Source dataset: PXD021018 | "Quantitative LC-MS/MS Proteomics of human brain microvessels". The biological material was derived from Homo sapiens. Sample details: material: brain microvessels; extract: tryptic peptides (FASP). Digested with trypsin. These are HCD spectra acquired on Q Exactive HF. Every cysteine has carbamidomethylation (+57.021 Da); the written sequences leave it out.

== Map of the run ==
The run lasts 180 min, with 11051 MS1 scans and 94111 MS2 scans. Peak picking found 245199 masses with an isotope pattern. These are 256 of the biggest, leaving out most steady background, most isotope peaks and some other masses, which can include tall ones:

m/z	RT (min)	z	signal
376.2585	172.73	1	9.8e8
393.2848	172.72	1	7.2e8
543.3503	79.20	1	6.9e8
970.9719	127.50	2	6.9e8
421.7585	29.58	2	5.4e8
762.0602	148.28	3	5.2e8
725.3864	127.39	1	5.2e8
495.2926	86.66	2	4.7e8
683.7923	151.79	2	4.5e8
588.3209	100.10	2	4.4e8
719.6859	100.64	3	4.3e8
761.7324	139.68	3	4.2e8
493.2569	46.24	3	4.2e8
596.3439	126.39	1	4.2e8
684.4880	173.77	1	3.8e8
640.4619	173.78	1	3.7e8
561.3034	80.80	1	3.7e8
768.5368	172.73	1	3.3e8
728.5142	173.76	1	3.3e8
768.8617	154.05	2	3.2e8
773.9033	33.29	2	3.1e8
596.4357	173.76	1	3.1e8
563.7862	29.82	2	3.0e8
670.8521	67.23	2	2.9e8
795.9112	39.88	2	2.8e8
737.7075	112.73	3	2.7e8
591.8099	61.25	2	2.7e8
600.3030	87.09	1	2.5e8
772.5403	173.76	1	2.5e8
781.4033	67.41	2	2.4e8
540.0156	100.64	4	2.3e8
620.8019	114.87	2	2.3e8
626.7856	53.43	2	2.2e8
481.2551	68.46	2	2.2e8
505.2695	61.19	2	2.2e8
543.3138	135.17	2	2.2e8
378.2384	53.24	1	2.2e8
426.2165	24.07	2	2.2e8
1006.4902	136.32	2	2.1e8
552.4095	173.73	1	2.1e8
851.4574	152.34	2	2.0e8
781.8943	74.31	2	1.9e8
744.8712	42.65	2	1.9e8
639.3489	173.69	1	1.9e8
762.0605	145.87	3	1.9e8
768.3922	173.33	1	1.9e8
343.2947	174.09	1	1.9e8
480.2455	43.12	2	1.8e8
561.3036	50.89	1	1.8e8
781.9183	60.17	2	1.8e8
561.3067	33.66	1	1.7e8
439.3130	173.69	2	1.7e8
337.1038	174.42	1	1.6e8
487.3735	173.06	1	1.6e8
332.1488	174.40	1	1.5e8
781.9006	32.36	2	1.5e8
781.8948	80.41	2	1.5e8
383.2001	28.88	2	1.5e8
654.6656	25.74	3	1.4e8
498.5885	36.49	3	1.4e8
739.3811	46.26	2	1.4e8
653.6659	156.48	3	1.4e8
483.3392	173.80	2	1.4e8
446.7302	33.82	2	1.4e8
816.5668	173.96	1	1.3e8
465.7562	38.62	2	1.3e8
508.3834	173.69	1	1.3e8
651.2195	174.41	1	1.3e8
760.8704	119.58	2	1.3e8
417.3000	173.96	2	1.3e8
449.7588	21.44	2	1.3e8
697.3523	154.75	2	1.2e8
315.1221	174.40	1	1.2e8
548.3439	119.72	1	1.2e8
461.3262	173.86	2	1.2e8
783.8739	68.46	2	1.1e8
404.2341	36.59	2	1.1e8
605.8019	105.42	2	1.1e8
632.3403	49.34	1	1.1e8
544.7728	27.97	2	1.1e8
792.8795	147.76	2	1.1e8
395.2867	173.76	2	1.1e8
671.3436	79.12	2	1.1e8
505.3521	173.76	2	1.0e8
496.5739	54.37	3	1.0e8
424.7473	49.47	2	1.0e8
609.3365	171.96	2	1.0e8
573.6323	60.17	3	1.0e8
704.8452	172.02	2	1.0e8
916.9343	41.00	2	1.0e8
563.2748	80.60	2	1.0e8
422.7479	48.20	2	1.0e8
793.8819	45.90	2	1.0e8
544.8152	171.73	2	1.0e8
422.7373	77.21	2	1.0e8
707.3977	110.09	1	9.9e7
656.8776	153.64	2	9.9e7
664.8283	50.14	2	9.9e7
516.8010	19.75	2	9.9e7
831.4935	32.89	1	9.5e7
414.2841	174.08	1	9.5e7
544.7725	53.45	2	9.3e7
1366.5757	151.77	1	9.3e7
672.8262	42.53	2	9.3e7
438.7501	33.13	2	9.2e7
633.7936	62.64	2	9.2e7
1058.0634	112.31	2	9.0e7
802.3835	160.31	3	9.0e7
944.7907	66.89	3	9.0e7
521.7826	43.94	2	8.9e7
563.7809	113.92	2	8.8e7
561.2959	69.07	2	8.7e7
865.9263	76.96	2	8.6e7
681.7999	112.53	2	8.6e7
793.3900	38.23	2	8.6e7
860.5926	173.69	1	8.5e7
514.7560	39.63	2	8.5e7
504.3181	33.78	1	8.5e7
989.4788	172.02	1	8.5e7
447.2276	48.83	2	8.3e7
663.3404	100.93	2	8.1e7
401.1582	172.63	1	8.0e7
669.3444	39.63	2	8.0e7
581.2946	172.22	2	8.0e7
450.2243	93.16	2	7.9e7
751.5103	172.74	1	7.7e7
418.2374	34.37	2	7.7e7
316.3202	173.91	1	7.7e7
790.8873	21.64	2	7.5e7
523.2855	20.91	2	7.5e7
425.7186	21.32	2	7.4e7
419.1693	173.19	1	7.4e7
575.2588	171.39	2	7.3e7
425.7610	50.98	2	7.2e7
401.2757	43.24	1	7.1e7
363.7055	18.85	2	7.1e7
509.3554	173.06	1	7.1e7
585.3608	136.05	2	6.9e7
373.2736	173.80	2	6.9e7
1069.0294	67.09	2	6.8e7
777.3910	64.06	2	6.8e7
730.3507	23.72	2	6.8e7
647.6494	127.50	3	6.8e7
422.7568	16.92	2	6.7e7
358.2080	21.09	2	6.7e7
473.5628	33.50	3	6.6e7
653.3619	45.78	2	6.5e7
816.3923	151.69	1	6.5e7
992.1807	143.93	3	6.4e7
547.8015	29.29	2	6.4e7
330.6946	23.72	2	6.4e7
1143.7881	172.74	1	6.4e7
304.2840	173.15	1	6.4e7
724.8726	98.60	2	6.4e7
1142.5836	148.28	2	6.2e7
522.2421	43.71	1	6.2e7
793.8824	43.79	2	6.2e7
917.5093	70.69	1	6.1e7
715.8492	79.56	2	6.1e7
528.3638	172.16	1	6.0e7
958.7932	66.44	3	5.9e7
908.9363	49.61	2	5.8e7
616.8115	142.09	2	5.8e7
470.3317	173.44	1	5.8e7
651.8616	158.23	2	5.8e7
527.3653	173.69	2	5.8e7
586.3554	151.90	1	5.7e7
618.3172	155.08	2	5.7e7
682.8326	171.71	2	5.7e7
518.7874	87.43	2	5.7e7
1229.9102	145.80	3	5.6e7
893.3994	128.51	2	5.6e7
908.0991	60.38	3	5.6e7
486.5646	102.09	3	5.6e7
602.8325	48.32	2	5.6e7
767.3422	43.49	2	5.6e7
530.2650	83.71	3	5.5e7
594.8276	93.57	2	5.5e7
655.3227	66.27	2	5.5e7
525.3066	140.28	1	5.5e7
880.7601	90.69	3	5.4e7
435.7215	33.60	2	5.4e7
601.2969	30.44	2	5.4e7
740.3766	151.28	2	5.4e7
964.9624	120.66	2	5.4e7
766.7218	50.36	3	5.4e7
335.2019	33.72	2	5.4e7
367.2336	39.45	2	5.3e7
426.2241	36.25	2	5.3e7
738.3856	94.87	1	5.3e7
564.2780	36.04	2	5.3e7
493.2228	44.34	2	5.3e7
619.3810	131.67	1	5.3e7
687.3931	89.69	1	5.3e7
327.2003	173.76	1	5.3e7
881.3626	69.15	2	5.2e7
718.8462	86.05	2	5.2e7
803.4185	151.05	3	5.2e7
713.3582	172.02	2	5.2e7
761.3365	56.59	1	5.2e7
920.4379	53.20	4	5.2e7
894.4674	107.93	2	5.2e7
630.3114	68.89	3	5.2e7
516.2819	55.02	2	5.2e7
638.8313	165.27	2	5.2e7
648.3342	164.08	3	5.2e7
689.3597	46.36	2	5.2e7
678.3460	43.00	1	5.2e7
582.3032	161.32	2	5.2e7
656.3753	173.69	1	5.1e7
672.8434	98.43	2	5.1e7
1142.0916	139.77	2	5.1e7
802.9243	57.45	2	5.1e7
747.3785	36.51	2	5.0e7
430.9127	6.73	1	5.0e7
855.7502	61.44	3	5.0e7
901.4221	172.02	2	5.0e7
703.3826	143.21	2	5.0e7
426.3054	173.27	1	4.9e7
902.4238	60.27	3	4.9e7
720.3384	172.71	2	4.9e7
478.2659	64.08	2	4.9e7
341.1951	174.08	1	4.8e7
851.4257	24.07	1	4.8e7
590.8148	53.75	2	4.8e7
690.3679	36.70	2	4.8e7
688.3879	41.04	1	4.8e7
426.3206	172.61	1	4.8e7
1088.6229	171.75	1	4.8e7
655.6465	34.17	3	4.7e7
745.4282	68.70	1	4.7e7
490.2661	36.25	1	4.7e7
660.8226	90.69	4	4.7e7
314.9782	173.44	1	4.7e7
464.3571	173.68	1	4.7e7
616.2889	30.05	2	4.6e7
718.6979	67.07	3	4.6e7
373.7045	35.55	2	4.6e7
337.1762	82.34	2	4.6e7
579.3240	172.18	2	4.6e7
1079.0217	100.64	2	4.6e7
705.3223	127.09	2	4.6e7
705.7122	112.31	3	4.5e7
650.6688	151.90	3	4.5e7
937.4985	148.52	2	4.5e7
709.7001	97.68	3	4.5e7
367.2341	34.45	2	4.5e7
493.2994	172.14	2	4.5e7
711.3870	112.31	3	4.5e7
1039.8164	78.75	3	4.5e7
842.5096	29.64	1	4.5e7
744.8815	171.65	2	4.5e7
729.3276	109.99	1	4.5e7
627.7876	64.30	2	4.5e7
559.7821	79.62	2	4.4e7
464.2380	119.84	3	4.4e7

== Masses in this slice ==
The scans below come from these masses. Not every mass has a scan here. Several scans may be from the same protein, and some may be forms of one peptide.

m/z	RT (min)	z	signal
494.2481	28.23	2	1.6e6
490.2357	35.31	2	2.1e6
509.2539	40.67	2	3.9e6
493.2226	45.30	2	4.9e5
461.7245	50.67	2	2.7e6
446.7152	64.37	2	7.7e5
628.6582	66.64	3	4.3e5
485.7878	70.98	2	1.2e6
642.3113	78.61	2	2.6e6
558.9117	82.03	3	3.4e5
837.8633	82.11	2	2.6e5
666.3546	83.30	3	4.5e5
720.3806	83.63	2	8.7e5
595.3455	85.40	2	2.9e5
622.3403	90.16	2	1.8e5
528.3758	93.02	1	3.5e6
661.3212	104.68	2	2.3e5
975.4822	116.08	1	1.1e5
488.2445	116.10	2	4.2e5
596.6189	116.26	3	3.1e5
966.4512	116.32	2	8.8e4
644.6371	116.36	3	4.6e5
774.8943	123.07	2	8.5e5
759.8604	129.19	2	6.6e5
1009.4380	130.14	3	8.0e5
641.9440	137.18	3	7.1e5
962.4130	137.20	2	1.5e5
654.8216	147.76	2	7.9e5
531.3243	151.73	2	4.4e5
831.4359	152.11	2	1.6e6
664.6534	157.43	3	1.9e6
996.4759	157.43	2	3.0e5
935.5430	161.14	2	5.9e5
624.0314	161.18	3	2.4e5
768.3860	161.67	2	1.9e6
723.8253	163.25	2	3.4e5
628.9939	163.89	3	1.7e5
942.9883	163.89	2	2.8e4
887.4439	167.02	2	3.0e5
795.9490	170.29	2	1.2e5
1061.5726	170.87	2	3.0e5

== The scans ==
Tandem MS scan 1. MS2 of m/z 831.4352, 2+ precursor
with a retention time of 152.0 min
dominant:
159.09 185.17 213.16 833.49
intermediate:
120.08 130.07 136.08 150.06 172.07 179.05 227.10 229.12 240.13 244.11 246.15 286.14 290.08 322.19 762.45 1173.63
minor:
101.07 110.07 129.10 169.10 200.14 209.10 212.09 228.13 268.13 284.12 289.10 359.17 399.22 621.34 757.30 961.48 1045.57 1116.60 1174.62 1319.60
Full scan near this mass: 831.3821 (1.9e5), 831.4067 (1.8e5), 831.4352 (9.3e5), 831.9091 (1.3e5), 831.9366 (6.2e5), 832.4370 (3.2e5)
Interpreted peaks: {"Imm-H": 110.07, "Imm-W": 159.09, "internal AP": 169.10, "internal GN": 172.07, "a2": 185.17, "internal HA": 209.10, "b2": 213.16, "y2-H2O": 228.13, "y2-NH3": 229.12, "internal GW": 244.11, "y2": 246.15, "internal APD": 284.12, "y3-NH3": 286.14, "internal LHA": 322.19, "b4": 399.22, "b7": 762.45, "b8": 833.49, "b10": 1045.57, "b11": 1116.60, "b12": 1173.63}
Best match: LVEGILHAPDAGWGNL - 99%
Protein: TAR DNA-binding protein 43 (TARDBP, Q13148)

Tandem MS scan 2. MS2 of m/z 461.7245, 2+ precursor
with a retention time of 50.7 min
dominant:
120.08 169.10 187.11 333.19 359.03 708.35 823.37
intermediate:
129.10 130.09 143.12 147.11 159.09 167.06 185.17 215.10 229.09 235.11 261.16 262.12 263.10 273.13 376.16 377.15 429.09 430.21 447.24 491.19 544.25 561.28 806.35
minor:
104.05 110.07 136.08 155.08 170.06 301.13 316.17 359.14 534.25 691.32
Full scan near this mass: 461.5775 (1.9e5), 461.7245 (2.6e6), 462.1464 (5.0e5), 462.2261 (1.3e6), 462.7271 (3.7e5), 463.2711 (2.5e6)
Interpreted peaks: {"Imm-F": 120.08, "y1-H2O": 129.10, "y1-NH3": 130.09, "y1": 147.11, "Imm-W": 159.09, "a2": 187.11, "b2": 215.10, "internal NN": 229.09, "internal DF-CO": 235.11, "internal FN": 262.12, "internal DF": 263.10, "internal NW-CO": 273.13, "internal NW": 301.13, "y2-NH3": 316.17, "y2": 333.19, "internal FNN": 376.16, "internal DFN": 377.15, "y3-NH3": 430.21, "y3": 447.24, "internal DFNN": 491.19, "y4-NH3": 544.25, "y4": 561.28, "y5-NH3": 691.32, "y5": 708.35, "y6-NH3": 806.35, "y6": 823.37}
Best match: VDFNNWK - 99%
Protein: Prostaglandin E synthase 3 (PTGES3, Q15185)

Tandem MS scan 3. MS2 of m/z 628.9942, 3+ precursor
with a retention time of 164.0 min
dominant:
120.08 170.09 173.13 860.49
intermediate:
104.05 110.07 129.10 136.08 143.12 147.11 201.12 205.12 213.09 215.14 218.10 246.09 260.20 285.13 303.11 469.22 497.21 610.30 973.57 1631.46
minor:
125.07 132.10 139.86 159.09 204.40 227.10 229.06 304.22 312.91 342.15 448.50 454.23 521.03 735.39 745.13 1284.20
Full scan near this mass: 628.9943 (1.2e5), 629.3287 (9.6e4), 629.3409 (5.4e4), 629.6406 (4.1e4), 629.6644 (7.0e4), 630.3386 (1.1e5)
Interpreted peaks: {"Imm-M": 104.05, "Imm-H": 110.07, "Imm-F": 120.08, "y1-H2O": 129.10, "y1": 147.11, "internal PD": 213.09, "a2": 218.10, "internal PE": 227.10, "b2-NH3": 229.06, "b2": 246.09, "y2": 260.20, "internal FH": 285.13, "b3": 303.11, "internal IPEN": 454.23, "internal PDFH": 497.21, "internal PDFHI": 610.30, "y12^2+": 735.39, "y7": 860.49, "y8": 973.57}
Best match: NMGLPDFHIPENLFLK - 90%
Protein: Apolipoprotein B-100 (APOB, P04114)

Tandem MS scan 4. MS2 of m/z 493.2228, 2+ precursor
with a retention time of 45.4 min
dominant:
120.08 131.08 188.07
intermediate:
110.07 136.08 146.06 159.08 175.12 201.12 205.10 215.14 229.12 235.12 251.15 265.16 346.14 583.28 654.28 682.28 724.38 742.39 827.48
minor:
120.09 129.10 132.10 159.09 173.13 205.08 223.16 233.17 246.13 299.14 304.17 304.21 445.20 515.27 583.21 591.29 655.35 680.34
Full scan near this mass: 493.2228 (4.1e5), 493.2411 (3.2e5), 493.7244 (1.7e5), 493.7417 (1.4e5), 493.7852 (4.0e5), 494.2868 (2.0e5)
Interpreted peaks: {"Imm-H": 110.07, "Imm-W": 159.09, "y1": 205.10, "y2": 304.17, "b6": 583.21, "a7": 654.28, "b7": 682.28}
Best match: HGTDDGVVW - 70%
Protein: Fibrinogen beta chain (FGB, P02675), if the peptide is right

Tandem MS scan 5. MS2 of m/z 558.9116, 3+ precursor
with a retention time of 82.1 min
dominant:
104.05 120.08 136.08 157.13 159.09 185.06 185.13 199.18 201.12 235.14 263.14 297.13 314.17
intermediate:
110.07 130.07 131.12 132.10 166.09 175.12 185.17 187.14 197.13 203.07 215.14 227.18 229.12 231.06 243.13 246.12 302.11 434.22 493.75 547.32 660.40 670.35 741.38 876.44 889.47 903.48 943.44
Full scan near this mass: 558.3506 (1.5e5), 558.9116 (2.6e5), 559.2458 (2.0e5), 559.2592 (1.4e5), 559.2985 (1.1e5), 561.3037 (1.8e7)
Interpreted peaks: {"Imm-H": 110.07, "Imm-W": 159.09, "y1": 175.12, "a2": 203.07, "b2": 231.06, "y3": 434.22, "y5": 670.35, "y6": 741.38, "y8": 943.44}
Best match: DDSWDLSDAHVVCR - 90%
Protein: Scavenger receptor cysteine-rich type 1 protein M130 (CD163, Q86VB7)

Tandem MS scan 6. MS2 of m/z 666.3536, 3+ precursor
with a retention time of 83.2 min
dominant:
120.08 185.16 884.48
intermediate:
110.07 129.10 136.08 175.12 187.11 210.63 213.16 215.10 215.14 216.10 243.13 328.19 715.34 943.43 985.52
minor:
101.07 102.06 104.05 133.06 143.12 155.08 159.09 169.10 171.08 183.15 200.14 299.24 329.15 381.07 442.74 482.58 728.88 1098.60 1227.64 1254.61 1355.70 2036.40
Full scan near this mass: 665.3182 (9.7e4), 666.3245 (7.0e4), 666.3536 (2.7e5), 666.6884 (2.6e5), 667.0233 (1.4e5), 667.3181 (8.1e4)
Interpreted peaks: {"Imm-Q": 101.07, "Imm-E": 102.06, "Imm-H": 110.07, "Imm-F": 120.08, "y1": 175.12, "a2": 185.16, "internal VD-CO": 187.11, "b2": 213.16, "internal VD": 215.10, "internal LT": 215.14, "internal NT": 216.10, "internal EL": 243.13, "b3": 328.19, "internal DVN": 329.15, "y7^2+": 442.74, "y13^2+": 728.88, "y7": 884.48, "y8": 985.52, "y9": 1098.60, "y10": 1227.64, "y12": 1355.70}
Best match: LVDVNTGAELTPHQTFVR - 99%
Protein: Dolichyl-diphosphooligosaccharide--protein glycosyltransferase subunit 2 (RPN2, P04844)

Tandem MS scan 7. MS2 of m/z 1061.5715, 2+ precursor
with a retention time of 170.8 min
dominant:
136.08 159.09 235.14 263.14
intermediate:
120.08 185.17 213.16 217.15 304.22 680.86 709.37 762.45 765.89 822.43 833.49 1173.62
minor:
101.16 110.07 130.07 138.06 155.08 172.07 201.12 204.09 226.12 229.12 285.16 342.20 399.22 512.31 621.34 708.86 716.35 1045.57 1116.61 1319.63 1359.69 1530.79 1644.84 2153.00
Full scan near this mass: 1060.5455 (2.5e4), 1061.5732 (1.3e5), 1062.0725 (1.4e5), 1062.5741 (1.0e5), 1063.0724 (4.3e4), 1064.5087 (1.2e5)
Against scan 1, the neutral mass is about 460.27 Da heavier. Shared peaks include scan 1's b2, b4, b7, b8, b10, b11 and b12.
Interpreted peaks: {"Imm-H": 110.07, "Imm-Y": 136.08, "Imm-W": 159.09, "internal GN": 172.07, "a2": 185.17, "internal VE-CO": 201.12, "b2": 213.16, "y2": 217.15, "internal VE": 229.12, "internal VY-CO": 235.14, "internal VY": 263.14, "internal GNL": 285.16, "b3": 342.20, "b4": 399.22, "b5": 512.31, "b14^2+": 708.86, "b7": 762.45, "b15^2+": 765.89, "b16^2+": 822.43, "b8": 833.49, "b10": 1045.57, "b11": 1116.61, "b12": 1173.62, "b13": 1359.69, "b15": 1530.79}
Best match: LVEGILHAPDAGWGNLVYVV - 99%
Protein: TAR DNA-binding protein 43 (TARDBP, Q13148)

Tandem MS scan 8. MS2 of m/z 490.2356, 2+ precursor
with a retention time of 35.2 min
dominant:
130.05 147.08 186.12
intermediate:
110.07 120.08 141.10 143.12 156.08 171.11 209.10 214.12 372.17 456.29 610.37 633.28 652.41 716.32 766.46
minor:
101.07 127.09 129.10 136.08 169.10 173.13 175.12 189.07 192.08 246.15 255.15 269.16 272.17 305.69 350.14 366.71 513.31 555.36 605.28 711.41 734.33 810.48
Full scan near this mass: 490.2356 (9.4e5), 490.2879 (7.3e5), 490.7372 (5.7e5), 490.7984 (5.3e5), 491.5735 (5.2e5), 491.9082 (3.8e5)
Interpreted peaks: {"Imm-Q": 101.07, "Imm-H": 110.07, "Imm-F": 120.08, "y1-NH3": 130.05, "Imm-Y": 136.08, "y1": 147.08, "b2": 209.10, "y2": 246.15, "b3": 372.17, "a6": 605.28, "b6": 633.28, "b7-H2O": 716.32, "b7": 734.33}
Best match: AHYGGFTVQ - 99%
Protein: Fibrinogen beta chain (FGB, P02675)

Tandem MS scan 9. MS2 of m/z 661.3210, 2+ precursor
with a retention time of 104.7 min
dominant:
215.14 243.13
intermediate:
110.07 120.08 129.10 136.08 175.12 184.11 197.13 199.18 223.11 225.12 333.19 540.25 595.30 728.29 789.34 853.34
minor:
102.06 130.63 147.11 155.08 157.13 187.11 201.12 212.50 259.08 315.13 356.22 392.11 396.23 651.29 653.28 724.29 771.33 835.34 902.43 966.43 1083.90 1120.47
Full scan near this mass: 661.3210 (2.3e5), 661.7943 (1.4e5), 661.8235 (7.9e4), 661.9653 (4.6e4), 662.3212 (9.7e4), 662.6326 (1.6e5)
Interpreted peaks: {"a1": 102.06, "y1-H2O": 129.10, "y1": 147.11, "a2": 215.14, "b2-H2O": 225.12, "b2": 243.13, "y2": 333.19, "b3": 356.22, "internal M(+15.99)ED": 392.11, "y8^2+": 540.25, "y5": 724.29, "y6-CH4SO": 789.34, "y6-H2O": 835.34, "y6": 853.34, "y7-CH4SO": 902.43, "y7": 966.43}
Best match: ELLIEM(+15.99)EDWK - 99%
Protein: Fibrinogen beta chain (FGB, P02675)

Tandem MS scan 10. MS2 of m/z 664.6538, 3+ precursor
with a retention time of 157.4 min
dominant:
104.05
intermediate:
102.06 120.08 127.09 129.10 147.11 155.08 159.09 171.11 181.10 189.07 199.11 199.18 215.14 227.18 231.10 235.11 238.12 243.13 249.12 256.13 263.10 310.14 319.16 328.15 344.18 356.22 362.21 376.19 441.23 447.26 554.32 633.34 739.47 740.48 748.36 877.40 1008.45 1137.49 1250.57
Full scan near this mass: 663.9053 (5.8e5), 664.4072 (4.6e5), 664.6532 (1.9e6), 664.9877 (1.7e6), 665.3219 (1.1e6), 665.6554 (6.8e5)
Interpreted peaks: {"Imm-E": 102.06, "Imm-M": 104.05, "internal GP-CO": 127.09, "y1-H2O": 129.10, "y1": 147.11, "internal GP": 155.08, "Imm-W": 159.09, "internal PT-CO": 171.11, "internal PT-H2O": 181.10, "b2": 189.07, "internal PT": 199.11, "internal LL-CO": 199.18, "internal EL-CO": 215.14, "internal LL": 227.18, "internal TE": 231.10, "internal GPT-H2O": 238.12, "internal EL": 243.13, "internal GPT": 256.13, "internal PTE-H2O": 310.14, "y3": 319.16, "internal PTE": 328.15, "internal TEL": 344.18, "internal ELL": 356.22, "internal PTEL": 441.23, "y4": 447.26, "internal PTELL": 554.32, "y5": 633.34, "y6": 748.36, "y7": 877.40, "y8": 1008.45, "y9": 1137.49, "y10": 1250.57}
Best match: MGPTELLIEMEDWKGDK - 99%
Protein: Fibrinogen beta chain (FGB, P02675)

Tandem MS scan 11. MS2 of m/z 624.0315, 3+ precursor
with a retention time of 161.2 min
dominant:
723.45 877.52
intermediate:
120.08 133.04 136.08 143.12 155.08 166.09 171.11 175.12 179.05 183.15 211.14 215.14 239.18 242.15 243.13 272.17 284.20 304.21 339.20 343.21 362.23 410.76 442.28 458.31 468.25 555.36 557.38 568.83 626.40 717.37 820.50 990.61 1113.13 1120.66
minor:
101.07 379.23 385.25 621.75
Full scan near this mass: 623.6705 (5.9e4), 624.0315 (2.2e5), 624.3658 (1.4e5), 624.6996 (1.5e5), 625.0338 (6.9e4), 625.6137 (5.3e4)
Interpreted peaks: {"Imm-Q": 101.07, "a2": 143.12, "internal GP": 155.08, "b2": 171.11, "y1": 175.12, "internal PL-CO": 183.15, "internal PL": 211.14, "internal LE-CO": 215.14, "internal LQ": 242.15, "internal LE": 243.13, "y2": 272.17, "b3": 284.20, "internal PLQ": 339.20, "y3": 343.21, "y7^2+": 362.23, "internal PPAL": 379.23, "y8^2+": 410.76, "y4": 442.28, "internal EPLQ": 468.25, "y5": 555.36, "y6": 626.40, "y7": 723.45, "y8": 820.50, "y9": 877.52, "y10": 990.61}
Best match: GLLEPLQELGPPALVAPR - 99%
Protein: Leucine-rich repeat LGI family member 4 (LGI4, Q8N135)

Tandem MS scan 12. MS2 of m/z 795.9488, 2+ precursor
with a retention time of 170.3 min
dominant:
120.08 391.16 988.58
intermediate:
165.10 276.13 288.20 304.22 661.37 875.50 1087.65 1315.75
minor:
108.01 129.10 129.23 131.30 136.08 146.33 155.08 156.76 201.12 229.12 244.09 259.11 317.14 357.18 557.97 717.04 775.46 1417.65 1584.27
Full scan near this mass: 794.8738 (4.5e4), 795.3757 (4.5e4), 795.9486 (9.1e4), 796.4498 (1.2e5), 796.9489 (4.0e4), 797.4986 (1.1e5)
Interpreted peaks: {"Imm-F": 120.08, "internal DL-CO": 201.12, "internal DL": 229.12, "internal QD": 244.09, "b2-NH3": 259.11, "b2": 276.13, "y2": 288.20, "internal QDL": 357.18, "b3": 391.16, "y5": 661.37, "y7": 875.50, "y8": 988.58, "y9": 1087.65, "y11": 1315.75}
Best match: FQDLVITLPFELR - 99%
Protein: Apolipoprotein B-100 (APOB, P04114)

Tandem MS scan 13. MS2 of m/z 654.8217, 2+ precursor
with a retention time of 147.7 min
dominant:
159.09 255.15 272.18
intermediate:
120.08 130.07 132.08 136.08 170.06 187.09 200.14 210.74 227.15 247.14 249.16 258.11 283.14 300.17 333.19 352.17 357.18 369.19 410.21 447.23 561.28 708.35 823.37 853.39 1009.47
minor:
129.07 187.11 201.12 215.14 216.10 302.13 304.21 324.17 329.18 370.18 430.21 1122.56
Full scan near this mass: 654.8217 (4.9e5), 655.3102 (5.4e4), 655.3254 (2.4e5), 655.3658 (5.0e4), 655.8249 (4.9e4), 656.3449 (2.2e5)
Compared with scan 2, the neutral mass is about 386.19 Da heavier. The peaks in common include that scan's y2, y3, y4, y5 and y6.
Interpreted peaks: {"Imm-F": 120.08, "Imm-W": 159.09, "internal SV": 187.11, "internal LS": 201.12, "a2": 272.18, "b2": 300.17, "internal SVD": 302.13, "y2": 333.19, "b3-H2O": 369.19, "y3-NH3": 430.21, "y3": 447.23, "y4": 561.28, "y5": 708.35, "y6": 823.37, "y8": 1009.47, "y9": 1122.56}
Best match: WLSVDFNNWK - 99%
Protein: Prostaglandin E synthase 3 (PTGES3, Q15185)

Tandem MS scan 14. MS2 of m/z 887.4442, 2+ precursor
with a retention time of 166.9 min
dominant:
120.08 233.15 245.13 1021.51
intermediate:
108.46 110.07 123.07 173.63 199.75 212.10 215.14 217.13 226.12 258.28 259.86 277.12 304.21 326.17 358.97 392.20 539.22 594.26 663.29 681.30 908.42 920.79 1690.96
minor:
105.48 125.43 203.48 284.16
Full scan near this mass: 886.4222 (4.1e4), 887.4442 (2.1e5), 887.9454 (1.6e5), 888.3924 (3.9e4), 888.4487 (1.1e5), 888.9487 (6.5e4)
Interpreted peaks: {"Imm-H": 110.07, "Imm-F": 120.08, "y2-H2O": 215.14, "internal PF-CO": 217.13, "y2": 233.15, "internal PF": 245.13, "internal FE": 277.12, "internal PFF": 392.20, "b5": 594.26, "b6-H2O": 663.29, "b6": 681.30, "b8": 908.42, "b9": 1021.51}
Best match: NQDVHSINLPFFETL - 90%
Protein: Apolipoprotein B-100 (APOB, P04114)

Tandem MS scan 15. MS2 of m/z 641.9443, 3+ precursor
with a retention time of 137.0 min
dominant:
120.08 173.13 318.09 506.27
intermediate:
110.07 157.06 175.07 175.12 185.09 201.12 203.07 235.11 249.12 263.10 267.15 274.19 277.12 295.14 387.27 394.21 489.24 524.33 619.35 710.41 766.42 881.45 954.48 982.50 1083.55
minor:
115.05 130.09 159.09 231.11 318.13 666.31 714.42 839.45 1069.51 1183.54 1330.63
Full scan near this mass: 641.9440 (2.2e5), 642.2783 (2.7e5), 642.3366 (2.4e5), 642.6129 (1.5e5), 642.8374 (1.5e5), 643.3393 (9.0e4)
Interpreted peaks: {"Imm-H": 110.07, "Imm-F": 120.08, "Imm-W": 159.09, "a2": 175.07, "y1": 175.12, "b2": 203.07, "internal DF-CO": 235.11, "internal FE-CO": 249.12, "internal DF": 263.10, "y2": 274.19, "internal FE": 277.12, "b3": 318.09, "y3": 387.27, "y4": 524.33, "y5": 710.41, "y6": 839.45, "y7": 954.48, "y8": 1069.51, "y9": 1183.54, "y10": 1330.63}
Best match: SDDFEFNDDEWHLVR - 99%
Protein: Contactin-associated protein 1 (CNTNAP1, P78357)

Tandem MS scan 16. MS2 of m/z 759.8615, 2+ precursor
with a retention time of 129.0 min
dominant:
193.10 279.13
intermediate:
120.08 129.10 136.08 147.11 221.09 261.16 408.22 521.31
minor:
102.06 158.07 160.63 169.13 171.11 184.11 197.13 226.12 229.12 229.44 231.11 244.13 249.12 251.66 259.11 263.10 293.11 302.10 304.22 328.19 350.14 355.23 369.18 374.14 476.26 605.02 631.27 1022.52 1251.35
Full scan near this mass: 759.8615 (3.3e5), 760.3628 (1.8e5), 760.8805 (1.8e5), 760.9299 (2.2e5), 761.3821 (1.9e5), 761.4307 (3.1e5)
Interpreted peaks: {"Imm-E": 102.06, "Imm-F": 120.08, "y1-H2O": 129.10, "Imm-Y": 136.08, "y1": 147.11, "a2": 193.10, "b2": 221.09, "y2-NH3": 244.13, "y2": 261.16, "internal FD": 263.10, "internal YE": 293.11, "internal DEG": 302.10, "b3": 350.14, "y3": 408.22, "y4": 521.31, "y9": 1022.52}
Best match: GYEFDEGSIIFNK - 99%
Protein: ATP synthase F(1) complex subunit gamma, mitochondrial (ATP5F1C, P36542)

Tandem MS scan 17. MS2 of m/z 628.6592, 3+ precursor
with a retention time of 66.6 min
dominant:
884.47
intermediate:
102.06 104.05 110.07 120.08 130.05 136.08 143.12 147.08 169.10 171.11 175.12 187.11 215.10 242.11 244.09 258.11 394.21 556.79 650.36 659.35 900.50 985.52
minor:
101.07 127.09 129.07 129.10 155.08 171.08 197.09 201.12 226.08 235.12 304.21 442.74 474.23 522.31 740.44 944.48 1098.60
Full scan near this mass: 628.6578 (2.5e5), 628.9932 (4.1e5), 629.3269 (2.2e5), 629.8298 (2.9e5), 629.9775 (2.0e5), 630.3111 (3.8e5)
Relative to scan 6, this peptide measures about 113.08 Da lighter. Recurring here: scan 6's y1, y7, y7^2+, y8 and y9. Moved by the same mass: scan 6's b3 to 215.10 (b2 here).
Interpreted peaks: {"Imm-Q": 101.07, "Imm-E": 102.06, "Imm-H": 110.07, "Imm-F": 120.08, "internal GA": 129.07, "y1": 175.12, "a2": 187.11, "b2-H2O": 197.09, "b2": 215.10, "internal PH": 235.12, "internal GAE": 258.11, "y6^2+": 394.21, "y7^2+": 442.74, "y4": 522.31, "y5": 650.36, "y7": 884.47, "y8": 985.52, "y9": 1098.60}
Best match: VDVNTGAELTPHQTFVR - 99%
Protein: Dolichyl-diphosphooligosaccharide--protein glycosyltransferase subunit 2 (RPN2, P04844)

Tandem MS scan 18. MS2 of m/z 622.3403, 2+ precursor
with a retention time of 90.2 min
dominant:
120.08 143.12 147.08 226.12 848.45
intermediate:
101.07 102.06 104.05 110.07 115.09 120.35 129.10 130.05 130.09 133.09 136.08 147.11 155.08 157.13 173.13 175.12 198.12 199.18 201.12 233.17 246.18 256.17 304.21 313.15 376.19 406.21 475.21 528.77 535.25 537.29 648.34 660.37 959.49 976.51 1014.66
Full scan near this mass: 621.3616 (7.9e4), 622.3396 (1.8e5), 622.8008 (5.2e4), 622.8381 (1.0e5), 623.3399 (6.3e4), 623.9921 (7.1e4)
Interpreted peaks: {"Imm-Q": 101.07, "Imm-E": 102.06, "y1-H2O": 129.10, "y1-NH3": 130.09, "a2": 143.12, "y1": 147.11, "y2": 246.18, "internal PQS": 313.15, "y3": 406.21, "y9-NH3^2+": 528.77, "y4": 535.25, "y9^2+": 537.29, "y5": 648.34, "y7": 848.45, "y8-NH3": 959.49, "y8": 976.51}
Best match: GIPQSIIECVK - 99%
Protein: Poly(rC)-binding protein 2 (PCBP2, Q15366)

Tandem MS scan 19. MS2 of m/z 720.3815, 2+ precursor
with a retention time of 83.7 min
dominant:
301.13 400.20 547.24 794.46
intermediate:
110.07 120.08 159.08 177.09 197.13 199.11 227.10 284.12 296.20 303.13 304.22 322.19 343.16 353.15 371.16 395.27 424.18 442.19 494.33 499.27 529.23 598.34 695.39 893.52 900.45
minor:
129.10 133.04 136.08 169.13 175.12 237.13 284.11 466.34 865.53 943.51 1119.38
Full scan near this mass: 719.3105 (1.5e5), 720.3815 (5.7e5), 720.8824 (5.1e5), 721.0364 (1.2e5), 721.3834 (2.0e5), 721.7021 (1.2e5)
Interpreted peaks: {"Imm-H": 110.07, "Imm-Y": 136.08, "y2-H2O": 159.08, "internal VP-CO": 169.13, "y2": 177.09, "internal VP": 197.13, "internal PE-CO": 199.11, "internal PE": 227.10, "internal HV": 237.13, "internal PEG": 284.12, "internal VPV": 296.20, "b2": 301.13, "y4-H2O": 303.13, "internal PEGS": 371.16, "internal VPVV": 395.27, "b3": 400.20, "internal PEGSA": 442.19, "internal PVVVV": 494.33, "y6-H2O": 529.23, "y6": 547.24, "b6": 695.39, "b7": 794.46, "a8": 865.53, "b8": 893.52, "y10": 943.51}
Best match: YHVPVVVVPEGSAS - 99%
Protein: Dolichyl-diphosphooligosaccharide--protein glycosyltransferase subunit 2 (RPN2, P04844)

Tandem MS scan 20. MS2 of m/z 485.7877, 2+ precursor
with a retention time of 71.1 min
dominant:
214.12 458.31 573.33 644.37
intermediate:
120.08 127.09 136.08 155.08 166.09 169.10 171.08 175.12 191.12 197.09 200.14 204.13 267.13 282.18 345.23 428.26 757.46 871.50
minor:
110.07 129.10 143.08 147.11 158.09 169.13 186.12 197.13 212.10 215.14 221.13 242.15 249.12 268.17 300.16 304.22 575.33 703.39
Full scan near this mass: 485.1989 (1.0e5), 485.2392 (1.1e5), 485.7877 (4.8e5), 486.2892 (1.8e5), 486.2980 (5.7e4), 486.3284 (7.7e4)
Interpreted peaks: {"y1-NH3": 158.09, "y1": 175.12, "a2": 186.12, "b2-NH3": 197.09, "b2": 214.12, "internal IAD": 300.16, "y3": 345.23, "y4": 458.31, "y5": 573.33, "y6": 644.37, "y7": 757.46, "y8": 871.50}
Best match: VNIADLAVR - 99%
Protein: Contactin-associated protein 1 (CNTNAP1, P78357)

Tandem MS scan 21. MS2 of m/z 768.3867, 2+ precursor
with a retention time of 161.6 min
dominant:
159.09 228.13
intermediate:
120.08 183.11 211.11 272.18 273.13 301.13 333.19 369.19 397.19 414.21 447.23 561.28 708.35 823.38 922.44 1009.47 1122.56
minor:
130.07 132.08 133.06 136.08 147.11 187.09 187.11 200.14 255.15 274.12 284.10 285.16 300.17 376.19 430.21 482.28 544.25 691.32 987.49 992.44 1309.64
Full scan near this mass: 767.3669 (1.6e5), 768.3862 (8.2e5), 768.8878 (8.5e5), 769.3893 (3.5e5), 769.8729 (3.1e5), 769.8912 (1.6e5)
Compared with scan 13, the neutral mass is about 227.13 Da heavier. Recurring here: scan 13's y2, y3, y4, y5, y6, y8 and y9.
Interpreted peaks: {"Imm-F": 120.08, "y1": 147.11, "Imm-W": 159.09, "internal SV": 187.11, "a2": 200.14, "b2-NH3": 211.11, "b2": 228.13, "internal WL-CO": 272.18, "internal NW-CO": 273.13, "internal WL": 300.17, "internal NW": 301.13, "y2": 333.19, "b3-NH3": 397.19, "b3": 414.21, "y3-NH3": 430.21, "y3": 447.23, "y4-NH3": 544.25, "y4": 561.28, "y5-NH3": 691.32, "y5": 708.35, "y6": 823.38, "y7": 922.44, "y8-NH3": 992.44, "y8": 1009.47, "y9": 1122.56}
Best match: LNWLSVDFNNWK - 99%
Protein: Prostaglandin E synthase 3 (PTGES3, Q15185)

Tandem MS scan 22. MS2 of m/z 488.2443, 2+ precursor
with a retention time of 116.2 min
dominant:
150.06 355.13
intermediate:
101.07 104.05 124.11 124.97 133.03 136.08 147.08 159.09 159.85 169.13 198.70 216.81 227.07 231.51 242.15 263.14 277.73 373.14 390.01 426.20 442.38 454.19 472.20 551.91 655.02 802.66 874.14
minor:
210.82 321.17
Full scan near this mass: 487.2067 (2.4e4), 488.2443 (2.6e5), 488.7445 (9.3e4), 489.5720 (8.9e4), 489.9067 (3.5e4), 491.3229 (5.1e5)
Interpreted peaks: {"Imm-Q": 101.07, "Imm-M": 104.05, "y1": 150.06, "b2-H2O": 227.07, "internal IQ": 242.15, "y2": 263.14, "b3-H2O": 355.13, "b3": 373.14, "b4-H2O": 454.19, "b4": 472.20}
Best match: EDQVIQLM - 99%
Protein: Dolichyl-diphosphooligosaccharide--protein glycosyltransferase subunit 2 (RPN2, P04844)

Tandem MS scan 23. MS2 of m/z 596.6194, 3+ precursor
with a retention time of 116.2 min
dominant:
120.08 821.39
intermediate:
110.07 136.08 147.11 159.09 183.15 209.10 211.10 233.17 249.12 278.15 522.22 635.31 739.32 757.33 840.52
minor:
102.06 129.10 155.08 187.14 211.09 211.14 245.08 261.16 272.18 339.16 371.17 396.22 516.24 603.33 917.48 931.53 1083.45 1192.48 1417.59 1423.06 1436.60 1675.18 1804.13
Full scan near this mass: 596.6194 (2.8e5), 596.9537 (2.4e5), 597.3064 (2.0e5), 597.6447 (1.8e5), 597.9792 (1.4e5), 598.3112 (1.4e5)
Interpreted peaks: {"Imm-E": 102.06, "Imm-H": 110.07, "Imm-F": 120.08, "y1-H2O": 129.10, "y1": 147.11, "internal GP": 155.08, "Imm-W": 159.09, "internal PI-CO": 183.15, "b2": 209.10, "internal PI": 211.14, "internal DE": 245.08, "y2": 278.15, "y4": 522.22, "y5": 635.31, "b8-H2O": 739.32, "b8": 757.33, "y6": 821.39}
Best match: AHFGEGTGPIWLDEMK - 90%
Protein: Scavenger receptor cysteine-rich type 1 protein M130 (CD163, Q86VB7)

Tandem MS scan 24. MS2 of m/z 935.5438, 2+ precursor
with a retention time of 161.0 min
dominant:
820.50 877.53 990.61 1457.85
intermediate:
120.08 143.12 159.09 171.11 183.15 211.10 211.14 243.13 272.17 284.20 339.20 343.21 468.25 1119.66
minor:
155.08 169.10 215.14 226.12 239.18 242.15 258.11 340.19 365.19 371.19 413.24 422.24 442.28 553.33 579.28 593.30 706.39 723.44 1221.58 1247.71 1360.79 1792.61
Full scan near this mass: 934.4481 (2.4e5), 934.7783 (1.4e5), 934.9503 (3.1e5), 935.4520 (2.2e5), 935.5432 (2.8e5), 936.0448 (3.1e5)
Same neutral mass as scan 11, at another charge and at about the same time. Shared peaks include that scan's b3, y2, y3, y4, y7, y8, y9 and y10.
Interpreted peaks: {"a2": 143.12, "internal GP": 155.08, "internal PA": 169.10, "b2": 171.11, "internal PL-CO": 183.15, "internal PL": 211.14, "internal LE-CO": 215.14, "internal LQ": 242.15, "internal LE": 243.13, "internal QE": 258.11, "y2": 272.17, "b3": 284.20, "internal PLQ": 339.20, "internal LEP": 340.19, "y3": 343.21, "internal LQE": 371.19, "b4": 413.24, "y4": 442.28, "internal EPLQ": 468.25, "y7": 723.44, "y8": 820.50, "y9": 877.53, "y10": 990.61, "y11": 1119.66, "y12": 1247.71, "y13": 1360.79, "y14": 1457.85}
Best match: GLLEPLQELGPPALVAPR - 99%
Protein: Leucine-rich repeat LGI family member 4 (LGI4, Q8N135)

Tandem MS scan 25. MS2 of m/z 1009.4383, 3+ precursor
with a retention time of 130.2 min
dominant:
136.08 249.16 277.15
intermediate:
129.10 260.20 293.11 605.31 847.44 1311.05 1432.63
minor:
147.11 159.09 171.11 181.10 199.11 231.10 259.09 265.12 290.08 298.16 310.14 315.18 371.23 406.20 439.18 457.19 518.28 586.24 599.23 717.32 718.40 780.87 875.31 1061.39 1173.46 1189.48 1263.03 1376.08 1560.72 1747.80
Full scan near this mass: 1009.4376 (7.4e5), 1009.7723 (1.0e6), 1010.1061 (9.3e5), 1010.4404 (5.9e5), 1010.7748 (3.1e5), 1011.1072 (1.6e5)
Interpreted peaks: {"y1-H2O": 129.10, "Imm-Y": 136.08, "y1": 147.11, "Imm-W": 159.09, "internal PT-CO": 171.11, "internal PT-H2O": 181.10, "internal PT": 199.11, "internal TE": 231.10, "a2": 249.16, "internal EE": 259.09, "y2": 260.20, "internal YE-CO": 265.12, "b2": 277.15, "internal EC": 290.08, "internal YE": 293.11, "internal WK": 315.18, "y3-H2O": 371.23, "b3": 406.20, "internal EPTE": 457.19, "y4": 518.28, "internal PTEEE": 586.24, "y5": 605.31, "y6": 718.40, "y13^2+": 780.87, "y7": 847.44, "y21^2+": 1311.05, "y12": 1432.63, "y13": 1560.72}
Best match: IYEPTEEECEWKPDEEDEISEELK - 90%
Protein: Nucleosome assembly protein 1-like 1 (NAP1L1, P55209)

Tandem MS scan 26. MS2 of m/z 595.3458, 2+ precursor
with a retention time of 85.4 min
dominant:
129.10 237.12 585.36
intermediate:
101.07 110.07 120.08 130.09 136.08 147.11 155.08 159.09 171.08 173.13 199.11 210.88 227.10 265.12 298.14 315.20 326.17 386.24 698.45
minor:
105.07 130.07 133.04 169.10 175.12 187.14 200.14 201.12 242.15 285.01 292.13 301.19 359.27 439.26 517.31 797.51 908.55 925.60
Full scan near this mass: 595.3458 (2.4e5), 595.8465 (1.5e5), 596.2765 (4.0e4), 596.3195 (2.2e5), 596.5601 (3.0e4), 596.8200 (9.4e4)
Interpreted peaks: {"Imm-Q": 101.07, "y1-H2O": 129.10, "y1-NH3": 130.09, "Imm-Y": 136.08, "y1": 147.11, "a2": 237.12, "b2": 265.12, "internal PEV": 326.17, "y3": 359.27, "internal VIPE": 439.26, "y5": 585.36, "y6": 698.45, "y7": 797.51, "y8-NH3": 908.55}
Best match: TYQVIPEVIK - 99%
Protein: Eukaryotic translation initiation factor 3 subunit L (EIF3L, Q9Y262)

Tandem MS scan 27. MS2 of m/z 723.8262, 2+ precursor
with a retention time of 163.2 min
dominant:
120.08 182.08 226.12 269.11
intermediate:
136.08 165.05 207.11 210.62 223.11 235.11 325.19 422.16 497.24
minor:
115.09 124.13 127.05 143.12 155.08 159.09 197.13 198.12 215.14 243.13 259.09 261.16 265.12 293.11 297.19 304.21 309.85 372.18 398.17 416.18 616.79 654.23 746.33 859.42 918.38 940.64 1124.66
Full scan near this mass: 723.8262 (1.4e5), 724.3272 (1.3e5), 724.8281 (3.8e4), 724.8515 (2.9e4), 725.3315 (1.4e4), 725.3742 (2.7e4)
Interpreted peaks: {"Imm-F": 120.08, "Imm-Y": 136.08, "y1": 182.08, "internal PQ-CO": 198.12, "internal FS-CO": 207.11, "internal EL-CO": 215.14, "internal PQ": 226.12, "internal FS": 235.11, "internal EL": 243.13, "internal EE": 259.09, "internal LF": 261.16, "internal YE-CO": 265.12, "y2": 269.11, "internal YE": 293.11, "internal PQV": 325.19, "internal EEL": 372.18, "b4": 398.17, "y3": 416.18, "internal YEE": 422.16, "b5": 497.24, "b8": 918.38}
Best match: GDPQVYEELFSY - 99%
Protein: Eukaryotic translation initiation factor 3 subunit L (EIF3L, Q9Y262)

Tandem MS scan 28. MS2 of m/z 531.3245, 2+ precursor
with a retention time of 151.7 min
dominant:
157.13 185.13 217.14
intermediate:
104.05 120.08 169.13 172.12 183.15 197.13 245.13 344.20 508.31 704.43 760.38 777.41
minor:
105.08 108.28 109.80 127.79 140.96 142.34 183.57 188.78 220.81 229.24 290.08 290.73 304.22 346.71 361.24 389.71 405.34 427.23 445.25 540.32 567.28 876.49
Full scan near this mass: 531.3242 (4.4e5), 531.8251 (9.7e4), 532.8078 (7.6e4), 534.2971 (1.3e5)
Interpreted peaks: {"Imm-M": 104.05, "Imm-F": 120.08, "a2": 217.14, "b2": 245.13, "internal PVF": 344.20, "y3": 361.24, "internal PVFT": 445.25, "y4": 508.31, "y6": 704.43}
Best match: MLLPVFTLK - 65%
Protein: BBSome complex member BBS2 (BBS2, Q9BXC9), if the peptide is right

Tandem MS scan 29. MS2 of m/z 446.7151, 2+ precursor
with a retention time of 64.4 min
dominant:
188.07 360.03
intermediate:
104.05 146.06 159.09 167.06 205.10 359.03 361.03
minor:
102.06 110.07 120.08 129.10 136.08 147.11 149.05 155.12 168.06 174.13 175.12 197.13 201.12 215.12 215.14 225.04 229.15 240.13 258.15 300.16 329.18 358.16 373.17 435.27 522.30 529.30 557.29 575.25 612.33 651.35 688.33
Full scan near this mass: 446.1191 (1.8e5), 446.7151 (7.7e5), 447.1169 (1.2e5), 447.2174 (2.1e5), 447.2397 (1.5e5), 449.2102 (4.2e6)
Interpreted peaks: {"Imm-E": 102.06, "Imm-M": 104.05, "Imm-W": 159.09, "y1": 205.10, "b2-H2O": 240.13, "b2": 258.15, "internal DIA": 300.16, "internal EDI": 358.16, "b3": 373.17, "a5": 529.30, "b5": 557.29, "b6": 688.33}
Best match: KEDIAMW - 95%
Protein: Acetyl-CoA acetyltransferase, mitochondrial (ACAT1, P24752)

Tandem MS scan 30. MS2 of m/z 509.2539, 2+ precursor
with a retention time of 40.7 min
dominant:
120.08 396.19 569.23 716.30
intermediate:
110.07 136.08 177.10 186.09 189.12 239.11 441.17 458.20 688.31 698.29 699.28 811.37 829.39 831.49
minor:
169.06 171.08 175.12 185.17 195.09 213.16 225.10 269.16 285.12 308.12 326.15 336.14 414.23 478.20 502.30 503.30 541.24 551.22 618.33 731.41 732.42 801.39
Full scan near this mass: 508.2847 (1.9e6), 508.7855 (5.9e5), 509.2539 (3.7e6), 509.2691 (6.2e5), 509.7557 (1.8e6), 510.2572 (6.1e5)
Interpreted peaks: {"Imm-H": 110.07, "Imm-F": 120.08, "internal LV-CO": 185.17, "y2": 189.12, "internal LV": 213.16, "internal HS": 225.10, "b2": 239.11, "b5^2+": 285.12, "b3": 326.15, "b4": 441.17, "internal SDQF": 478.20, "a5": 541.24, "b5-H2O": 551.22, "b5": 569.23, "a6": 688.31, "b6-H2O": 698.29, "b6-NH3": 699.28, "b6": 716.30, "a7": 801.39, "b7-H2O": 811.37, "b7": 829.39}
Best match: THSDQFLVA - 99%
Protein: ATP synthase F(1) complex subunit gamma, mitochondrial (ATP5F1C, P36542)

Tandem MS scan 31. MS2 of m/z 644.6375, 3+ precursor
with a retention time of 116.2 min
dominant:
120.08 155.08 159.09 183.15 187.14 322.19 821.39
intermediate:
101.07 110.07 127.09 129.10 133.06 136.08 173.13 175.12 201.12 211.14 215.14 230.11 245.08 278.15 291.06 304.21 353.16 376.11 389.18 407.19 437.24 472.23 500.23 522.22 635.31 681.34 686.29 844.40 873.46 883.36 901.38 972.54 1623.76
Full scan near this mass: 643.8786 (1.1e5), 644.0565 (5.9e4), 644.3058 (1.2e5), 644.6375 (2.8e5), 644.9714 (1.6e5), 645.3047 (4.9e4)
Relative to scan 23, this peptide measures about 144.05 Da heavier. Recurring here: that scan's y2, y4, y5 and y6. Shifted by that mass: that scan's b2 to 353.16 (b4 here), b8 to 901.38 (b10 here).
Interpreted peaks: {"Imm-H": 110.07, "Imm-F": 120.08, "internal GP-CO": 127.09, "y1-H2O": 129.10, "internal GP": 155.08, "Imm-W": 159.09, "internal PI-CO": 183.15, "internal PI": 211.14, "internal DE": 245.08, "y2": 278.15, "b4": 353.16, "internal DEM": 376.11, "y3-H2O": 389.18, "y3": 407.19, "a5": 472.23, "b5": 500.23, "y4": 522.22, "y5": 635.31, "b7": 686.29, "y6": 821.39, "b10-H2O": 883.36, "b10": 901.38}
Best match: GSAHFGEGTGPIWLDEMK - 99%
Protein: Scavenger receptor cysteine-rich type 1 protein M130 (CD163, Q86VB7)

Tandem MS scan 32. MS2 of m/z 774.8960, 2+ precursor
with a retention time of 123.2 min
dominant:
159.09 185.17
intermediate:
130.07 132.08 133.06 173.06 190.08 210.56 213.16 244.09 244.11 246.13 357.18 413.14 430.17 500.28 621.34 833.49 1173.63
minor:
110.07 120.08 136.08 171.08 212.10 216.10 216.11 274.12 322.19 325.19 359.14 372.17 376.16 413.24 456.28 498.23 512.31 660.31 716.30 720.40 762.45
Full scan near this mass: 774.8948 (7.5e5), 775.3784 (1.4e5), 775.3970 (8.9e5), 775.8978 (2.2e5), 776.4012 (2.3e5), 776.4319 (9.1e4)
Compared with scan 1, the neutral mass is about 113.08 Da lighter. Shared peaks include that scan's b2, b7, b8 and b12.
Interpreted peaks: {"Imm-H": 110.07, "y1": 133.06, "Imm-W": 159.09, "y2-NH3": 173.06, "a2": 185.17, "y2": 190.08, "b2": 213.16, "internal GW-CO": 216.11, "internal DAG": 244.09, "internal GW": 244.11, "internal LHA": 322.19, "y3-NH3": 359.14, "internal AGWG": 372.17, "y3": 376.16, "internal EGIL": 413.24, "internal DAGW": 430.17, "b5": 512.31, "y7": 716.30, "b7": 762.45, "b8": 833.49, "b12": 1173.63}
Best match: LVEGILHAPDAGWGN - 99%
Protein: TAR DNA-binding protein 43 (TARDBP, Q13148)

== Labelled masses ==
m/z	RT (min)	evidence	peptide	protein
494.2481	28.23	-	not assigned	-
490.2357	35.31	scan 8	AHYGGFTVQ	FGB
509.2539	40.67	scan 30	THSDQFLVA	ATP5F1C
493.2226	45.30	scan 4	HGTDDGVVW (uncertain)	FGB, if the peptide is right
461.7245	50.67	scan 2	VDFNNWK	PTGES3
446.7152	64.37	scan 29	KEDIAMW	ACAT1
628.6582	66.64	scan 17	VDVNTGAELTPHQTFVR	RPN2
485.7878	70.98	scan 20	VNIADLAVR	CNTNAP1
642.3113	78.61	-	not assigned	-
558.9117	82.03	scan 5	DDSWDLSDAHVVCR	CD163
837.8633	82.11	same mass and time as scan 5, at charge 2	DDSWDLSDAHVVCR	CD163
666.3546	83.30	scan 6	LVDVNTGAELTPHQTFVR	RPN2
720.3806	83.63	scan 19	YHVPVVVVPEGSAS	RPN2
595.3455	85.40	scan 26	TYQVIPEVIK	EIF3L
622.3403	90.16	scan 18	GIPQSIIECVK	PCBP2
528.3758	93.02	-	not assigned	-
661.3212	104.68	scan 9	ELLIEM(+15.99)EDWK	FGB
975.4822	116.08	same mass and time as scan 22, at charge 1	EDQVIQLM	RPN2
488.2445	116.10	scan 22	EDQVIQLM	RPN2
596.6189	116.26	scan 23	AHFGEGTGPIWLDEMK	CD163
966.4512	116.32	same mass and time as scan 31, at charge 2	GSAHFGEGTGPIWLDEMK	CD163
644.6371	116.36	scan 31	GSAHFGEGTGPIWLDEMK	CD163
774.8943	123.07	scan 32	LVEGILHAPDAGWGN	TARDBP
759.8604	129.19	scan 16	GYEFDEGSIIFNK	ATP5F1C
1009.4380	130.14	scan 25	IYEPTEEECEWKPDEEDEISEELK	NAP1L1
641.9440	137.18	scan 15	SDDFEFNDDEWHLVR	CNTNAP1
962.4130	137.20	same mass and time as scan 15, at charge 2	SDDFEFNDDEWHLVR	CNTNAP1
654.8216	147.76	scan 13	WLSVDFNNWK	PTGES3
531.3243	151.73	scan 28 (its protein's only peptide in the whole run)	MLLPVFTLK (uncertain)	BBS2, if the peptide is right (rests on one peptide)
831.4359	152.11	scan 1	LVEGILHAPDAGWGNL	TARDBP
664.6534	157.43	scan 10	MGPTELLIEMEDWKGDK	FGB
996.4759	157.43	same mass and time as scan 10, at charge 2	MGPTELLIEMEDWKGDK	FGB
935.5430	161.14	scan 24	GLLEPLQELGPPALVAPR	LGI4
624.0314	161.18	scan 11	GLLEPLQELGPPALVAPR	LGI4
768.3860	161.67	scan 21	LNWLSVDFNNWK	PTGES3
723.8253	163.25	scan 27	GDPQVYEELFSY	EIF3L
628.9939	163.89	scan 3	NMGLPDFHIPENLFLK	APOB
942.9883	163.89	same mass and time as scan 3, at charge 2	NMGLPDFHIPENLFLK	APOB
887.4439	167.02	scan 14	NQDVHSINLPFFETL	APOB
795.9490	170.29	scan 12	FQDLVITLPFELR	APOB
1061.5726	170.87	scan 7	LVEGILHAPDAGWGNLVYVV	TARDBP

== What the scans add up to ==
- Scans 1, 7 and 32: 3 peptides of TAR DNA-binding protein 43 (TARDBP, Q13148). These scans cover residues 56-75 of its 414 residues.
- Scans 2, 13 and 21: 3 peptides of Prostaglandin E synthase 3 (PTGES3, Q15185). These scans cover residues 96-107 of its 160 residues.
- Scans 3, 12 and 14: 3 peptides of Apolipoprotein B-100 (APOB, P04114). These scans cover residues 1265-1280, 2063-2077 and 4246-4258 of its 4563 residues.
- Scans 5, 23 and 31: 3 peptides of Scavenger receptor cysteine-rich type 1 protein M130 (CD163, Q86VB7). These scans cover residues 745-758 and 770-787 of its 1156 residues.
- Scans 6, 17, 19 and 22: 4 peptides of Dolichyl-diphosphooligosaccharide--protein glycosyltransferase subunit 2 (RPN2, P04844). These scans cover residues 230-237, 267-280 and 420-437 of its 631 residues.
- Scans 8, 9 and 10: 3 peptides of Fibrinogen beta chain (FGB, P02675). These scans cover residues 335-351 and 354-362 of its 491 residues. Scan 4 may belong here too.
- Scans 15 and 20: 2 peptides of Contactin-associated protein 1 (CNTNAP1, P78357). These scans cover residues 332-340 and 865-879 of its 1384 residues.
- Scans 16 and 30: 2 peptides of ATP synthase F(1) complex subunit gamma, mitochondrial (ATP5F1C, P36542). These scans cover residues 144-152 and 177-189 of its 298 residues.
- Scans 26 and 27: 2 peptides of Eukaryotic translation initiation factor 3 subunit L (EIF3L, Q9Y262). These scans cover residues 44-53 and 404-415 of its 564 residues.